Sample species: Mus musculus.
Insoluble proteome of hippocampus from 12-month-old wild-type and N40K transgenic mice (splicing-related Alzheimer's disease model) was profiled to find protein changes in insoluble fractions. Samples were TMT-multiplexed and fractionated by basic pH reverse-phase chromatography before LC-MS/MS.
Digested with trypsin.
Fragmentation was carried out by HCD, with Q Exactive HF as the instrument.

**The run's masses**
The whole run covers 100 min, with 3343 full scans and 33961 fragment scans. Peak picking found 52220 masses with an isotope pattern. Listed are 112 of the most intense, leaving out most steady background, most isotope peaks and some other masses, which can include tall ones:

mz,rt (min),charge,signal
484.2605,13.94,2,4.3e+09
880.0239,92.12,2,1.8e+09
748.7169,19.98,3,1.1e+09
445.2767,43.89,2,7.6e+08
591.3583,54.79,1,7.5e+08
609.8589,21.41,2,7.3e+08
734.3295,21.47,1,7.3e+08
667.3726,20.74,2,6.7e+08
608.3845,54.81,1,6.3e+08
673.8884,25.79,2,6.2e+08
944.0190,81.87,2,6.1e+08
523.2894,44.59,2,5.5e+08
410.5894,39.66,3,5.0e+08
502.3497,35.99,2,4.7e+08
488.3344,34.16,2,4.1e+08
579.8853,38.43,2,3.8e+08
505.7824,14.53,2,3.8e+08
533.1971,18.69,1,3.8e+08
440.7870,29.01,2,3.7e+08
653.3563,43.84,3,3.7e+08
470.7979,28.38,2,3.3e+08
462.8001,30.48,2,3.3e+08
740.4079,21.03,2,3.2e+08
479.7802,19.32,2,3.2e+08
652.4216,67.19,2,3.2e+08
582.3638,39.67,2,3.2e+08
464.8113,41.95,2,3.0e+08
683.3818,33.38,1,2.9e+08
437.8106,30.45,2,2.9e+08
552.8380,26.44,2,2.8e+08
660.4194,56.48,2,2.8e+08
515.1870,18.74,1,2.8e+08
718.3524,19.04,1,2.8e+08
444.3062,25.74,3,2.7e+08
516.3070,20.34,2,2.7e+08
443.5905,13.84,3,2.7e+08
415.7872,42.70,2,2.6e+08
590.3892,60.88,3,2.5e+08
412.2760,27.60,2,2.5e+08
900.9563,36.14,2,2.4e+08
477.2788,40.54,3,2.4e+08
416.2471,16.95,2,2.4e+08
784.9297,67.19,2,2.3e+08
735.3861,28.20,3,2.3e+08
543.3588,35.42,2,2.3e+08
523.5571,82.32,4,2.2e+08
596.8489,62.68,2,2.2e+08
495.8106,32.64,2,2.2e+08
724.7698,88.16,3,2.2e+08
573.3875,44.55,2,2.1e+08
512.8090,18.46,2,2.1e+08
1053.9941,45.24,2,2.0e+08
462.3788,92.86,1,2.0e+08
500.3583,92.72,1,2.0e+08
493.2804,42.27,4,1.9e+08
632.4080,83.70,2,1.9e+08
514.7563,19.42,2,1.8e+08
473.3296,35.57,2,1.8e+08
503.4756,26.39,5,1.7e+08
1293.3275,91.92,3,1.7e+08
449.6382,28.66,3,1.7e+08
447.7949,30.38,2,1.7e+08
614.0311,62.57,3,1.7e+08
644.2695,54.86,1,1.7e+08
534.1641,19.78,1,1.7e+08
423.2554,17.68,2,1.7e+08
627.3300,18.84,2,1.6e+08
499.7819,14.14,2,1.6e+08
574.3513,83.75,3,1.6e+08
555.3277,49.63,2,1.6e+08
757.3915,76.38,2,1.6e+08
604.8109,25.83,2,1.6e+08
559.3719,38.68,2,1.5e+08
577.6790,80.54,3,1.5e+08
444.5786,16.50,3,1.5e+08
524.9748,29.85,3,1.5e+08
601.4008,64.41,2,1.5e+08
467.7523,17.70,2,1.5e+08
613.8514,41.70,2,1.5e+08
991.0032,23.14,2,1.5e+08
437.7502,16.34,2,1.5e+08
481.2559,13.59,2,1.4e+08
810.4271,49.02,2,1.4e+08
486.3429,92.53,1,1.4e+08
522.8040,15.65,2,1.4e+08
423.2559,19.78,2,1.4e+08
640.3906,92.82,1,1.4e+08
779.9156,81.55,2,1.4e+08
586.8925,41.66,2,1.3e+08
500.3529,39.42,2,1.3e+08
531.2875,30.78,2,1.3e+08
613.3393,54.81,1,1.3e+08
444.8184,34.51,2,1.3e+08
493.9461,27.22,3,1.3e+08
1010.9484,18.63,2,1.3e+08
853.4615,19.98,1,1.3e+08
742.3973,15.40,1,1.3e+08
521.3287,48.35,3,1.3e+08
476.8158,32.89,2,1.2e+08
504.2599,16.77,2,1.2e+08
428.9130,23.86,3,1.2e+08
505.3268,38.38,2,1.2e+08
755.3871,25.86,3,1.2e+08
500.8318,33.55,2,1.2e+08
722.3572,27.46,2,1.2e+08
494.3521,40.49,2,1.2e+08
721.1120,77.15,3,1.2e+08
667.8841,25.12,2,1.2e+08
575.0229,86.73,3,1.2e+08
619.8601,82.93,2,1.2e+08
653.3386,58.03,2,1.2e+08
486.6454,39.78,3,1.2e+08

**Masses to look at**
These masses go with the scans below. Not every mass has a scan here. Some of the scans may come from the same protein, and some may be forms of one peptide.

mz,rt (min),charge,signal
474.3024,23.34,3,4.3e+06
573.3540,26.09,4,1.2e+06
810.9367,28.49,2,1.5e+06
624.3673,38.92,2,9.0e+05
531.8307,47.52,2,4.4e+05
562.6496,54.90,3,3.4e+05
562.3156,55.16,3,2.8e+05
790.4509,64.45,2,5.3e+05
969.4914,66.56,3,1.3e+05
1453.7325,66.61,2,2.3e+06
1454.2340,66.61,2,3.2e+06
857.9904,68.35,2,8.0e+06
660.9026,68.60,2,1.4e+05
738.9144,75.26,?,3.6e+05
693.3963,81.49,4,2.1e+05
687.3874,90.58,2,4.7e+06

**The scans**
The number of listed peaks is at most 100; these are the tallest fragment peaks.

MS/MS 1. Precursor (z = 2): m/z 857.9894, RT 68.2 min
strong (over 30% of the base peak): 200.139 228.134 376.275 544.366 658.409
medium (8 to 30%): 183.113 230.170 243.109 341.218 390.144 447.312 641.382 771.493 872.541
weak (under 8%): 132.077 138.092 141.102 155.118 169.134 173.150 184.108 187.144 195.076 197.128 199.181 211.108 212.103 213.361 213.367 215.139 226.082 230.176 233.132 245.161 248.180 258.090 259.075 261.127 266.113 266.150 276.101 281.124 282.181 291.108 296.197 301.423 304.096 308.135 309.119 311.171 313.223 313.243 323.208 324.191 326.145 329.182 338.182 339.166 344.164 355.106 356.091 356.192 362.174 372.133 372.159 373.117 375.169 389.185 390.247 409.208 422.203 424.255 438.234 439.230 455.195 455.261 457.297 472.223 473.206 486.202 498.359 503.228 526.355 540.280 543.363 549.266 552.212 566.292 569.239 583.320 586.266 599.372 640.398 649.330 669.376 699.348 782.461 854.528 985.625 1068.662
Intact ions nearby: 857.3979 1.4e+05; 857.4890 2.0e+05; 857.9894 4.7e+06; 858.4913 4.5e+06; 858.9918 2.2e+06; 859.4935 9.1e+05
Top hit: NLINQM[Oxidation]LTINPAK[TMT6plex]
Chance of being right: 0.99
Protein: Calcium/calmodulin-dependent protein kinase type II subunit beta (Camk2b, P28652) (or a close relative)
What each peak is: 184.108 = int. NP-28; 187.144 = int. LT-28; 197.128 = int. LT-18; 200.139 = a2; 211.108 = b2-17; 212.103 = int. NP; 215.139 = int. LT; 228.134 = b2; 230.170 = tag ion; 233.132 = int. M[Oxidation]L-28; 243.109 = int. NQ; 261.127 = int. M[Oxidation]L; 276.101 = int. QM[Oxidation]; 311.171 = int. TIN-18; 313.223 = a3; 323.208 = b3-18; 324.191 = b3-17; 329.182 = int. TIN; 341.218 = b3; 344.164 = int. M[Oxidation]LT-18; 356.192 = int. INQ; 362.174 = int. M[Oxidation]LT; 376.275 = y1; 389.185 = int. QM[Oxidation]L; 390.144 = int. NQM[Oxidation]; 438.234 = b4-17; 447.312 = y2; 455.261 = b4; 503.228 = int. INQM[Oxidation]; 526.355 = y3-18; 544.366 = y3; 566.292 = b5-17; 583.320 = b5; 640.398 = y4-18; 641.382 = y4-17; 658.409 = y4; 771.493 = y5; 854.528 = y6-18; 872.541 = y6; 985.625 = y7; 1068.662 = y8-64

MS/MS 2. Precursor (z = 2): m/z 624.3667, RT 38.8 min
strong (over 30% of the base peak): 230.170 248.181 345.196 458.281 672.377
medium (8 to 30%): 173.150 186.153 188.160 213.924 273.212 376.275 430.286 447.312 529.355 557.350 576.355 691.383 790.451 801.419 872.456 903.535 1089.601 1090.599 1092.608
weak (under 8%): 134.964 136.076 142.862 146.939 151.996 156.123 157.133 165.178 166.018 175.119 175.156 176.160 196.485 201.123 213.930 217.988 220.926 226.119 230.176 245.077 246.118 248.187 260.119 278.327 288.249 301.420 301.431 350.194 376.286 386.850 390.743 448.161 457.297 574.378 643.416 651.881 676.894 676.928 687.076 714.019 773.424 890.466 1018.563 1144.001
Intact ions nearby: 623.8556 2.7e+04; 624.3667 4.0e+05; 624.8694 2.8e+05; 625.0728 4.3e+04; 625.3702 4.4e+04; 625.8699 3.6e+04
Top hit: [TMT6plex]-DLVDEAK[TMT6plex]
Chance of being right: 0.99
Protein: Kelch-like protein 18 (Klhl18, E9Q4F2) (or a close relative)
What each peak is: 230.170 = tag ion; 245.077 = int. DE; 345.196 = b1; 376.275 = y1; 430.286 = a2; 447.312 = y2; 458.281 = b2; 529.355 = a3; 557.350 = b3; 576.355 = y3; 672.377 = b4; 691.383 = y4; 773.424 = y5-17; 790.451 = y5; 801.419 = b5; 872.456 = b6; 903.535 = y6

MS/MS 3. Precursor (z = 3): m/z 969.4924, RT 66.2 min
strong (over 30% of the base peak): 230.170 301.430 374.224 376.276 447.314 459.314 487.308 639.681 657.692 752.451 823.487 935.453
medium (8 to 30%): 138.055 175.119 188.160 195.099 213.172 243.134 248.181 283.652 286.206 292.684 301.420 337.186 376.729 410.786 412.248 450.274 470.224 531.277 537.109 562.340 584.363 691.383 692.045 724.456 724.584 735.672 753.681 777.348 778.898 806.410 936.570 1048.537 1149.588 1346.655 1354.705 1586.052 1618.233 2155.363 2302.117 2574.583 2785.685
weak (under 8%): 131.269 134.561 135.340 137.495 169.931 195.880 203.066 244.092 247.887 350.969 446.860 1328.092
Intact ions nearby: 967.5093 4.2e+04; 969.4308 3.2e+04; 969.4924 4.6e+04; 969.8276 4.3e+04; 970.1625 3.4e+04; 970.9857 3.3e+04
Top hit: [TMT6plex]-GSLPPAALESSDSTNTTIEDEDAK[TMT6plex]
Chance of being right: 0.99
Protein: a variant or close relative of Calcium/calmodulin-dependent protein kinase type II subunit beta (Camk2b, P28652)
What each peak is: 203.066 = int. SD; 230.170 = tag ion; 243.134 = int. LE; 337.186 = y4-18^2; 374.224 = b2; 376.276 = y1; 447.314 = y2; 450.274 = int. PPAAL; 459.314 = a3; 487.308 = b3; 562.340 = y3; 584.363 = b4; 691.383 = y4; 724.456 = a6; 752.451 = b6; 806.410 = y5; 823.487 = b7; 935.453 = y6; 936.570 = b8; 1048.537 = y7; 1149.588 = y8; 1346.655 = y10-18; 1354.705 = b12

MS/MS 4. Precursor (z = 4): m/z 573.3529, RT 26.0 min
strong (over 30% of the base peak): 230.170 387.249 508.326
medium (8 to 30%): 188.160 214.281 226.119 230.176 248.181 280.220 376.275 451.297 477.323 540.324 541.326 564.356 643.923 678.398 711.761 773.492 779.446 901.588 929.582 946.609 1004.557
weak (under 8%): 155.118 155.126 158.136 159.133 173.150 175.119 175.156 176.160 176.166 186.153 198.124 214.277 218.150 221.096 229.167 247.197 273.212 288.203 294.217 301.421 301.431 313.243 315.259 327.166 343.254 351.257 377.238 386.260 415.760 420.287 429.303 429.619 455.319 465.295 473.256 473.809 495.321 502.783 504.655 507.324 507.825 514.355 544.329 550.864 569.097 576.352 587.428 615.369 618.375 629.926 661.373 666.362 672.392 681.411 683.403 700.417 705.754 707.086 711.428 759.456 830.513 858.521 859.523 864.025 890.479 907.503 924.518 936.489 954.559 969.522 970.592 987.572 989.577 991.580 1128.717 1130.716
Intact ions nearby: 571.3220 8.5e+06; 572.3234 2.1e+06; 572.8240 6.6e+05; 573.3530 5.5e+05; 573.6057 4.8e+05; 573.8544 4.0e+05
Top hit: [TMT6plex]-K[TMT6plex]ADGVK[TMT6plex]PQTNSTK[TMT6plex]
Chance of being right: 0.99
Protein: Calcium/calmodulin-dependent protein kinase type II subunit beta (Camk2b, P28652)
What each peak is: 230.170 = tag ion; 294.217 = b1^2; 327.166 = int. PQT; 376.275 = y1; 387.249 = b3^2; 415.760 = b4^2; 429.619 = b6^3; 465.295 = b5^2; 477.323 = y2; 502.783 = y7^2; 504.655 = b8^3; 514.355 = int. GVK[TMT6plex]; 564.356 = y3; 569.097 = precursor-17^4; 576.352 = b10^3; 587.428 = b1; 643.923 = b6^2; 661.373 = y4-17; 678.398 = y4; 681.411 = y8^2; 759.456 = y10^2; 773.492 = b3; 779.446 = y5; 830.513 = b4; 864.025 = b10^2; 890.479 = y6-17; 901.588 = a5; 907.503 = y6; 929.582 = b5; 1004.557 = y7

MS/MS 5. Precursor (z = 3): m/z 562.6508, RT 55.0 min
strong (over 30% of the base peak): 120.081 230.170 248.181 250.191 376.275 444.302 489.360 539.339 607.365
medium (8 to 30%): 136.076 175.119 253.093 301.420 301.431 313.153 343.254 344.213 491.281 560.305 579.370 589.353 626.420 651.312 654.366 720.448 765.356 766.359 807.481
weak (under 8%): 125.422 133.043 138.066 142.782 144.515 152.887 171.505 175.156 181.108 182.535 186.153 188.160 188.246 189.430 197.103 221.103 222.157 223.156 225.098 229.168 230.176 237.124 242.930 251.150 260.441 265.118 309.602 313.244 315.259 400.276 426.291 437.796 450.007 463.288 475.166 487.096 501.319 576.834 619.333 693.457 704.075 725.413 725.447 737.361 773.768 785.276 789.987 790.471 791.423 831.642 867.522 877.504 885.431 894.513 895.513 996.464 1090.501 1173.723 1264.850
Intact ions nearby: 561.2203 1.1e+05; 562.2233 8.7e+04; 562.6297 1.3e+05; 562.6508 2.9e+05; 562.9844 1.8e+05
Top hit: [TMT6plex]-LTYLSSHDYK[TMT6plex] selected as M+1
Chance of being right: 0.99
Protein: Target of rapamycin complex 2 subunit MAPKAP1 (Mapkap1, Q8BKH7)
What each peak is: 136.076 = Imm-Y; 230.170 = tag ion; 315.259 = a1; 343.254 = b1; 376.275 = y1; 426.291 = b2-18; 444.302 = b2; 539.339 = y2; 579.370 = a3; 589.353 = b3-18; 607.365 = b3; 654.366 = y3; 720.448 = b4; 791.423 = y4; 807.481 = b5; 894.513 = b6; 895.513 = b6 M+1

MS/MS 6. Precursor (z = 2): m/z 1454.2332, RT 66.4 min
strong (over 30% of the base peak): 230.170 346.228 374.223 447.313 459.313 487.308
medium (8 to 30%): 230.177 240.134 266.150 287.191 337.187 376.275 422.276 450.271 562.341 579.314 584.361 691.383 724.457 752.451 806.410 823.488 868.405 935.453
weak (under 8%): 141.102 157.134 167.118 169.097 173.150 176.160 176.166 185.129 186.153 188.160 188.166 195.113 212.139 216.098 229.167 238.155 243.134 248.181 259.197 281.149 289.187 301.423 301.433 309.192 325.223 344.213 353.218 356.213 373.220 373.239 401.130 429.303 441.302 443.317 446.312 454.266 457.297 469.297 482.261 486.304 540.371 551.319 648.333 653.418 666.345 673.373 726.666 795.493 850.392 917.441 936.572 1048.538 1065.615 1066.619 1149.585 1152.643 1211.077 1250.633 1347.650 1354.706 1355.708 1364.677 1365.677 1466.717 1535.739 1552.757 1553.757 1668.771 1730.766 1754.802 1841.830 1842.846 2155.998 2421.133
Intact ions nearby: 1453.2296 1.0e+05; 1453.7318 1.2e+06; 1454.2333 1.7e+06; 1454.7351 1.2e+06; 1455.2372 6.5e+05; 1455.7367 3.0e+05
Compared with scan 3, this peptide measures about 1.00 Da heavier. Shared peaks include that scan's y1, y2, y3, y4, y5, y6, y7 and y8.
Top hit: [TMT6plex]-GSLPPAALESSDSTN[Deamidated]TTIEDEDAK[TMT6plex]
Chance of being right: 0.70
Protein: a variant or close relative of Calcium/calmodulin-dependent protein kinase type II subunit beta (Camk2b, P28652), if the peptide is right
What each peak is: 141.102 = int. PA-28; 157.134 = int. AL-28; 167.118 = int. PP-28; 169.097 = int. PA; 185.129 = int. AL; 195.113 = int. PP; 230.170 = tag ion; 240.134 = int. PAA; 243.134 = int. LE; 259.197 = a1; 266.150 = int. PPA; 287.191 = b1; 337.187 = int. PPAA; 346.228 = a2; 353.218 = int. PAAL; 356.213 = b2-18; 374.223 = b2; 376.275 = y1; 429.303 = y2-18; 447.313 = y2; 450.271 = int. PPAAL; 459.313 = a3; 469.297 = b3-18; 482.261 = int. PAALE; 487.308 = b3; 562.341 = y3; 579.314 = int. PPAALE; 584.361 = b4; 673.373 = y4-18; 691.383 = y4; 724.457 = a6; 752.451 = b6; 795.493 = a7; 806.410 = y5; 823.488 = b7; 917.441 = y6-18; 935.453 = y6; 936.572 = b8; 1048.538 = y7; 1065.615 = b9; 1066.619 = b9 M+1; 1149.585 = y8; 1152.643 = b10; 1211.077 = y21^2; 1250.633 = y9; 1347.650 = y10-18; 1354.706 = b12; 1355.708 = b12 M+1; 1466.717 = y11; 1535.739 = y12-18; 1668.771 = y13; 1842.846 = y15; 2155.998 = y18; 2421.133 = y21

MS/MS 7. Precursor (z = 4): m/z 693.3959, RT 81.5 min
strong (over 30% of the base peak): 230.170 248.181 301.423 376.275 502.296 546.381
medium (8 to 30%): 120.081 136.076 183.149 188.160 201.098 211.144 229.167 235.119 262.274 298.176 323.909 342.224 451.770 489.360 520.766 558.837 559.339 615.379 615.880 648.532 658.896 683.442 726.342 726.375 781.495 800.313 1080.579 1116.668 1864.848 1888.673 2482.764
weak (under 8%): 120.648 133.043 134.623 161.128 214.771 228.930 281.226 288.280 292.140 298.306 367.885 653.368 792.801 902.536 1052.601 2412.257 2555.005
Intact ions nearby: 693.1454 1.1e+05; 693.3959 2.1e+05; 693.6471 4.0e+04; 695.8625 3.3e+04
Top hit: [TMT6plex]-EK[TMT6plex]GETLLSPLVM[Oxidation]C[Carbamidomethyl]GPHGLK[TMT6plex] selected as M+1
Chance of being right: 0.70
Also possible: [TMT6plex]-EK[TMT6plex]GETLLSP[Oxidation]LVMC[Carbamidomethyl]GPHGLK[TMT6plex] selected as M+1 - 0.15; [TMT6plex]-EK[TMT6plex]GETLLSPLVMC[Carbamidomethyl]GP[Oxidation]HGLK[TMT6plex] selected as M+1 - 0.15
The site of the modification is ambiguous.
Protein: Tight junction protein 1 (Tjp1, P39447)
What each peak is under the best match: 133.043 = Imm-C(cam); 230.170 = tag ion; 292.140 = int. GPH; 298.176 = int. LSP; 342.224 = y4^2; 376.275 = y1; 451.770 = b4^2; 489.360 = y2; 502.296 = b5^2; 546.381 = y3; 558.837 = b6^2; 559.339 = b6^2 M+1; 615.379 = b7^2; 615.880 = b7^2 M+1; 658.896 = b8^2; 683.442 = y4; 902.536 = b4; 1080.579 = y8-64; 1116.668 = b6

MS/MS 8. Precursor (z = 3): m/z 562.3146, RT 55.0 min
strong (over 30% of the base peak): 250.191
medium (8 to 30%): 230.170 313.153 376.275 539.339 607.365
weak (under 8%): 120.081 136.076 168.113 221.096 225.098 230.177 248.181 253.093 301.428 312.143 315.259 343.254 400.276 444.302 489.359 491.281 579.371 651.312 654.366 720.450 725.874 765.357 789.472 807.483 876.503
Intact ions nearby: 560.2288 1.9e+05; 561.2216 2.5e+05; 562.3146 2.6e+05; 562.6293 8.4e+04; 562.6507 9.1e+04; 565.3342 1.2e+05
Top hit: [TMT6plex]-LTYLSSHDYK[TMT6plex]
Chance of being right: 0.99
Protein: Target of rapamycin complex 2 subunit MAPKAP1 (Mapkap1, Q8BKH7)
What each peak is: 136.076 = Imm-Y; 230.170 = tag ion; 315.259 = a1; 343.254 = b1; 376.275 = y1; 444.302 = b2; 539.339 = y2; 579.371 = a3; 607.365 = b3; 654.366 = y3; 720.450 = b4; 789.472 = b5-18; 807.483 = b5; 876.503 = b6-18

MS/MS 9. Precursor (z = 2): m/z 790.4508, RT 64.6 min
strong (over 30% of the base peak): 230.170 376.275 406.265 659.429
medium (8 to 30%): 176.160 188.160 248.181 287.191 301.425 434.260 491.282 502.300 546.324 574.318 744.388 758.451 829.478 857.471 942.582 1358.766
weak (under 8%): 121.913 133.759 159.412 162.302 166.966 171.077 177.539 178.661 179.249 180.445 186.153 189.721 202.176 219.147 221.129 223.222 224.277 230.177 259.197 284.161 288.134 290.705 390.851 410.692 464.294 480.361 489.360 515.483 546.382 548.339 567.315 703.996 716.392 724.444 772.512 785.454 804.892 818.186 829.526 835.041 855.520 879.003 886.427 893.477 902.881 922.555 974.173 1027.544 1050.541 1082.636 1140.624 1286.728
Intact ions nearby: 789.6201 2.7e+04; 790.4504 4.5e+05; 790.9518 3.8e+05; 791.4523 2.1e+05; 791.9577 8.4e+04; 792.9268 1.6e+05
Top hit: [TMT6plex]-GFGM[Oxidation]P[Oxidation]GLP[Oxidation]GLK[TMT6plex]
Chance of being right: 0.90
Protein: Collagen alpha-1(VIII) chain (Col8a1, Q00780)
What each peak is: 171.077 = int. P[Oxidation]G; 230.170 = tag ion; 259.197 = a1; 284.161 = int. P[Oxidation]GL; 287.191 = b1; 376.275 = y1; 406.265 = a2; 434.260 = b2; 489.360 = y2; 491.282 = b3; 546.382 = y3; 567.315 = int. P[Oxidation]GLP[Oxidation]GL; 574.318 = b4-64; 659.429 = y4; 744.388 = b6-64; 758.451 = precursor-64^2; 772.512 = y5; 829.526 = y6; 857.471 = b7-64; 942.582 = y7; 1027.544 = b9-64; 1082.636 = y9-64; 1140.624 = b10-64

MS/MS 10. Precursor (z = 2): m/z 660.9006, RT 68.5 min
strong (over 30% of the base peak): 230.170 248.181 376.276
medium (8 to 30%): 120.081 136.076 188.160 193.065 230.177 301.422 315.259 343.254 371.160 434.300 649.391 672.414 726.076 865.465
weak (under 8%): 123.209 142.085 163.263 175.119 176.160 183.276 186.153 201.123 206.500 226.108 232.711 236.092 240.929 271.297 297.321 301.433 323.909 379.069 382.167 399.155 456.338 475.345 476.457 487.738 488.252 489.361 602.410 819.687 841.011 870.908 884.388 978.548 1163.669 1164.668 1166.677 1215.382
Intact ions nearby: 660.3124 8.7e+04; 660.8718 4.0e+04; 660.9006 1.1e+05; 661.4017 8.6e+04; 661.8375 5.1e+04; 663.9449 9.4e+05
Top hit: [TMT6plex]-LLTDC[Carbamidomethyl]LK[TMT6plex]
Chance of being right: 0.75
Protein: Serine/threonine-protein kinase A-Raf (Araf, P04627), if the peptide is right
What each peak is: 230.170 = tag ion; 315.259 = a1; 343.254 = b1; 376.276 = y1; 456.338 = b2; 489.361 = y2; 649.391 = y3; 672.414 = b4; 865.465 = y5; 978.548 = y6

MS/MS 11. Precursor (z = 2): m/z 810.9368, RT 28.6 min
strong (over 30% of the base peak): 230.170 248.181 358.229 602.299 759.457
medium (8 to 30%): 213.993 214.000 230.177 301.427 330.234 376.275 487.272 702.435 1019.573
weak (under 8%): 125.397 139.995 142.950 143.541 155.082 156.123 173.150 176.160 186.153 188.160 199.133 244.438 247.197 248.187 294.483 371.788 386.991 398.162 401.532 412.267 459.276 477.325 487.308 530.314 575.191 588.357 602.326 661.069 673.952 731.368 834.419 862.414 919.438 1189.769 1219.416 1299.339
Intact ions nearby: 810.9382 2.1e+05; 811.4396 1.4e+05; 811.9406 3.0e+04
Top hit: [TMT6plex]-QEDPYGPQTK[TMT6plex]
Chance of being right: 0.99
Protein: NF-kappa-B-repressing factor (Nkrf, Q8BY02)
What each peak is: 155.082 = int. GP; 230.170 = tag ion; 330.234 = a1; 358.229 = b1; 376.275 = y1; 459.276 = a2; 477.325 = y2; 487.272 = b2; 588.357 = y3-17; 602.299 = b3; 702.435 = y4; 759.457 = y5; 834.419 = a5; 862.414 = b5; 919.438 = b6; 1019.573 = y7

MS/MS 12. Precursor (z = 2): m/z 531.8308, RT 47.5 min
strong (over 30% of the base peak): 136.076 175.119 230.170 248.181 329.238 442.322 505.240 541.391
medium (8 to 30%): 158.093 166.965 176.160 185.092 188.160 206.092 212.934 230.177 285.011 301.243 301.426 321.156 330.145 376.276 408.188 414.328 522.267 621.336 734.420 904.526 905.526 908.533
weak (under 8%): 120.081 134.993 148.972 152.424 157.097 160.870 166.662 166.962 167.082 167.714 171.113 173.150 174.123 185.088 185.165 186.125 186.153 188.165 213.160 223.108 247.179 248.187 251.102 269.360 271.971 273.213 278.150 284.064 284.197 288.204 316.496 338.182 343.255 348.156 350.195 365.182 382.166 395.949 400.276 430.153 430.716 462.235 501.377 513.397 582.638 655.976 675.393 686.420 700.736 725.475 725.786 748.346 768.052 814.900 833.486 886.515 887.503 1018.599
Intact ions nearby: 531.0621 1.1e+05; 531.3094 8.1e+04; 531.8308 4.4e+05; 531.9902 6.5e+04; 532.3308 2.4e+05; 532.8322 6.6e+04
Top hit: [TMT6plex]-VLVPSYR
Chance of being right: 0.95
Protein: LIM domain only 7 (Lmo7, A0AAQ4VMW3)
What each peak is: 136.076 = Imm-Y; 157.097 = int. PS-28; 158.093 = y1-17; 167.082 = int. PS-18; 175.119 = y1; 185.092 = int. PS; 185.165 = int. LV-28; 213.160 = int. LV; 223.108 = int. SY-28; 230.170 = tag ion; 251.102 = int. SY; 301.243 = a1; 321.156 = y2-17; 329.238 = b1; 330.145 = int. PSY-18; 338.182 = y2; 348.156 = int. PSY; 408.188 = y3-17; 414.328 = a2; 442.322 = b2; 505.240 = y4-17; 513.397 = a3; 522.267 = y4; 541.391 = b3; 621.336 = y5; 725.475 = b5; 734.420 = y6

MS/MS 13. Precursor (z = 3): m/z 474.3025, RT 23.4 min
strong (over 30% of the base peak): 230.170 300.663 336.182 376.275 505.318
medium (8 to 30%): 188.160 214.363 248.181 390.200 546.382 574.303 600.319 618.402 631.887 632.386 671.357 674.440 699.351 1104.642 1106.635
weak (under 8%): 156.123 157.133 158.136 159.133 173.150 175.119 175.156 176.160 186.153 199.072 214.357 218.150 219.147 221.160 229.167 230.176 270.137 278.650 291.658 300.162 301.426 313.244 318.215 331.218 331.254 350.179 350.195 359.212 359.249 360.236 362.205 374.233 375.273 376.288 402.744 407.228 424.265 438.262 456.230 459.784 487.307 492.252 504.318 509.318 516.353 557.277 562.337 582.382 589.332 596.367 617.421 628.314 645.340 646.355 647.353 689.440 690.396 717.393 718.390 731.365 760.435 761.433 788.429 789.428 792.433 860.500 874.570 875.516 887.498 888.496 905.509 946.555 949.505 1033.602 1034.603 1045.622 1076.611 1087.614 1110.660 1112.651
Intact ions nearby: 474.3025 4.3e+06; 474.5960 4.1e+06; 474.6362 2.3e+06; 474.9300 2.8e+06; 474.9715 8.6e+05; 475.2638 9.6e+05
Top hit: [TMT6plex]-C[Carbamidomethyl]K[TMT6plex]GAAVK[TMT6plex]
Chance of being right: 0.90
Protein: Calcium/calmodulin-dependent protein kinase type II subunit beta (Camk2b, P28652) (or a close relative)
What each peak is: 230.170 = tag ion; 359.249 = y1-17; 362.205 = a1; 374.233 = b2^2; 376.275 = y1; 390.200 = b1; 402.744 = b3^2; 438.262 = b4^2; 516.353 = y6^2; 546.382 = y3; 617.421 = y4; 674.440 = y5; 875.516 = b4; 946.555 = b5; 1045.622 = b6

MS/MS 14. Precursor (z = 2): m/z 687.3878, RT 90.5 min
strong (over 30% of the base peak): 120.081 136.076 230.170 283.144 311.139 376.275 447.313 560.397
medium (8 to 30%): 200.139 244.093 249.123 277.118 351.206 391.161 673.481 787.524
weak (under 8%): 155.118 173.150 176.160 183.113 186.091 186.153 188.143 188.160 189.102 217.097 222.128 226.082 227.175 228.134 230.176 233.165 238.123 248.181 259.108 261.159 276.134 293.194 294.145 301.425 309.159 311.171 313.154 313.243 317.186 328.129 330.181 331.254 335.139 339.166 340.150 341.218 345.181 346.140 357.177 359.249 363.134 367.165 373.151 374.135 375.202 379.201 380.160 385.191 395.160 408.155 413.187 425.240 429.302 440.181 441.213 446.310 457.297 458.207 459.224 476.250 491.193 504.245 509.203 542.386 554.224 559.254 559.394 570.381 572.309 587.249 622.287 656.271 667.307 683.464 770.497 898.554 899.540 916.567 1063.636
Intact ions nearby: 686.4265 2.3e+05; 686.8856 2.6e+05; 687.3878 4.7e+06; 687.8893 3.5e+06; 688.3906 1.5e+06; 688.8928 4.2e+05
Top hit: FYFENLLAK[TMT6plex]
Chance of being right: 0.99
Protein: Calcium/calmodulin-dependent protein kinase type II subunit beta (Camk2b, P28652)
What each peak is: 120.081 = Imm-F; 136.076 = Imm-Y; 200.139 = int. NL-28; 226.082 = int. EN-18; 227.175 = int. LL; 228.134 = int. NL; 230.170 = tag ion; 244.093 = int. EN; 249.123 = int. FE-28; 259.108 = int. FE-18; 277.118 = int. FE; 283.144 = a2; 311.139 = b2; 339.166 = int. ENL-18; 341.218 = int. NLL; 357.177 = int. ENL; 359.249 = y1-17; 373.151 = int. FEN-18; 376.275 = y1; 391.161 = int. FEN; 429.302 = y2-18; 440.181 = int. YFE; 447.313 = y2; 458.207 = b3; 504.245 = int. FENL; 542.386 = y3-18; 554.224 = int. YFEN; 559.254 = a4; 560.397 = y3; 587.249 = b4; 673.481 = y4; 770.497 = y5-17; 787.524 = y5; 898.554 = y6-18; 899.540 = y6-17; 916.567 = y6; 1063.636 = y7

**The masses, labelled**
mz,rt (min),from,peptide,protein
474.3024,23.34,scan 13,[TMT6plex]-C[Carbamidomethyl]K[TMT6plex]GAAVK[TMT6plex],Camk2b (or a close relative)
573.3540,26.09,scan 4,[TMT6plex]-K[TMT6plex]ADGVK[TMT6plex]PQTNSTK[TMT6plex],Camk2b
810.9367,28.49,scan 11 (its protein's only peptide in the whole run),[TMT6plex]-QEDPYGPQTK[TMT6plex],Nkrf (rests on one peptide)
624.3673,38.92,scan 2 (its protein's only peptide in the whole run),[TMT6plex]-DLVDEAK[TMT6plex],Klhl18 (or a close relative) (rests on one peptide)
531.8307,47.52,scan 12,[TMT6plex]-VLVPSYR,Lmo7
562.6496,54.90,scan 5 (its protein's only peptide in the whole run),[TMT6plex]-LTYLSSHDYK[TMT6plex] selected as M+1,Mapkap1 (rests on one peptide)
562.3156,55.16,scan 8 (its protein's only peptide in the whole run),[TMT6plex]-LTYLSSHDYK[TMT6plex],Mapkap1 (rests on one peptide)
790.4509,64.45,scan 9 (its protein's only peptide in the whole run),[TMT6plex]-GFGM[Oxidation]P[Oxidation]GLP[Oxidation]GLK[TMT6plex],Col8a1 (rests on one peptide)
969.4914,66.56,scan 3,[TMT6plex]-GSLPPAALESSDSTNTTIEDEDAK[TMT6plex],a variant or close relative of Camk2b
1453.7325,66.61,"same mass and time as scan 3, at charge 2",[TMT6plex]-GSLPPAALESSDSTNTTIEDEDAK[TMT6plex],a variant or close relative of Camk2b
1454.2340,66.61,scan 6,[TMT6plex]-GSLPPAALESSDSTN[Deamidated]TTIEDEDAK[TMT6plex] (uncertain),"a variant or close relative of Camk2b, if the peptide is right"
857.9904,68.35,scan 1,NLINQM[Oxidation]LTINPAK[TMT6plex],Camk2b (or a close relative)
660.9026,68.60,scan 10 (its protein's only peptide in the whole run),[TMT6plex]-LLTDC[Carbamidomethyl]LK[TMT6plex] (uncertain),"Araf, if the peptide is right (rests on one peptide)"
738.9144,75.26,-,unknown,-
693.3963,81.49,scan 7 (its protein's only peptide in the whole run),[TMT6plex]-EK[TMT6plex]GETLLSPLVM[Oxidation]C[Carbamidomethyl]GPHGLK[TMT6plex] selected as M+1 (site uncertain),Tjp1 (rests on one peptide)
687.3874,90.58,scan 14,FYFENLLAK[TMT6plex],Camk2b

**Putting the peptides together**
- Scans 1, 3, 4, 13 and 14: 5 peptides of Calcium/calmodulin-dependent protein kinase type II subunit beta (Camk2b, P28652) or of its close relatives. Scan 6 may belong here too.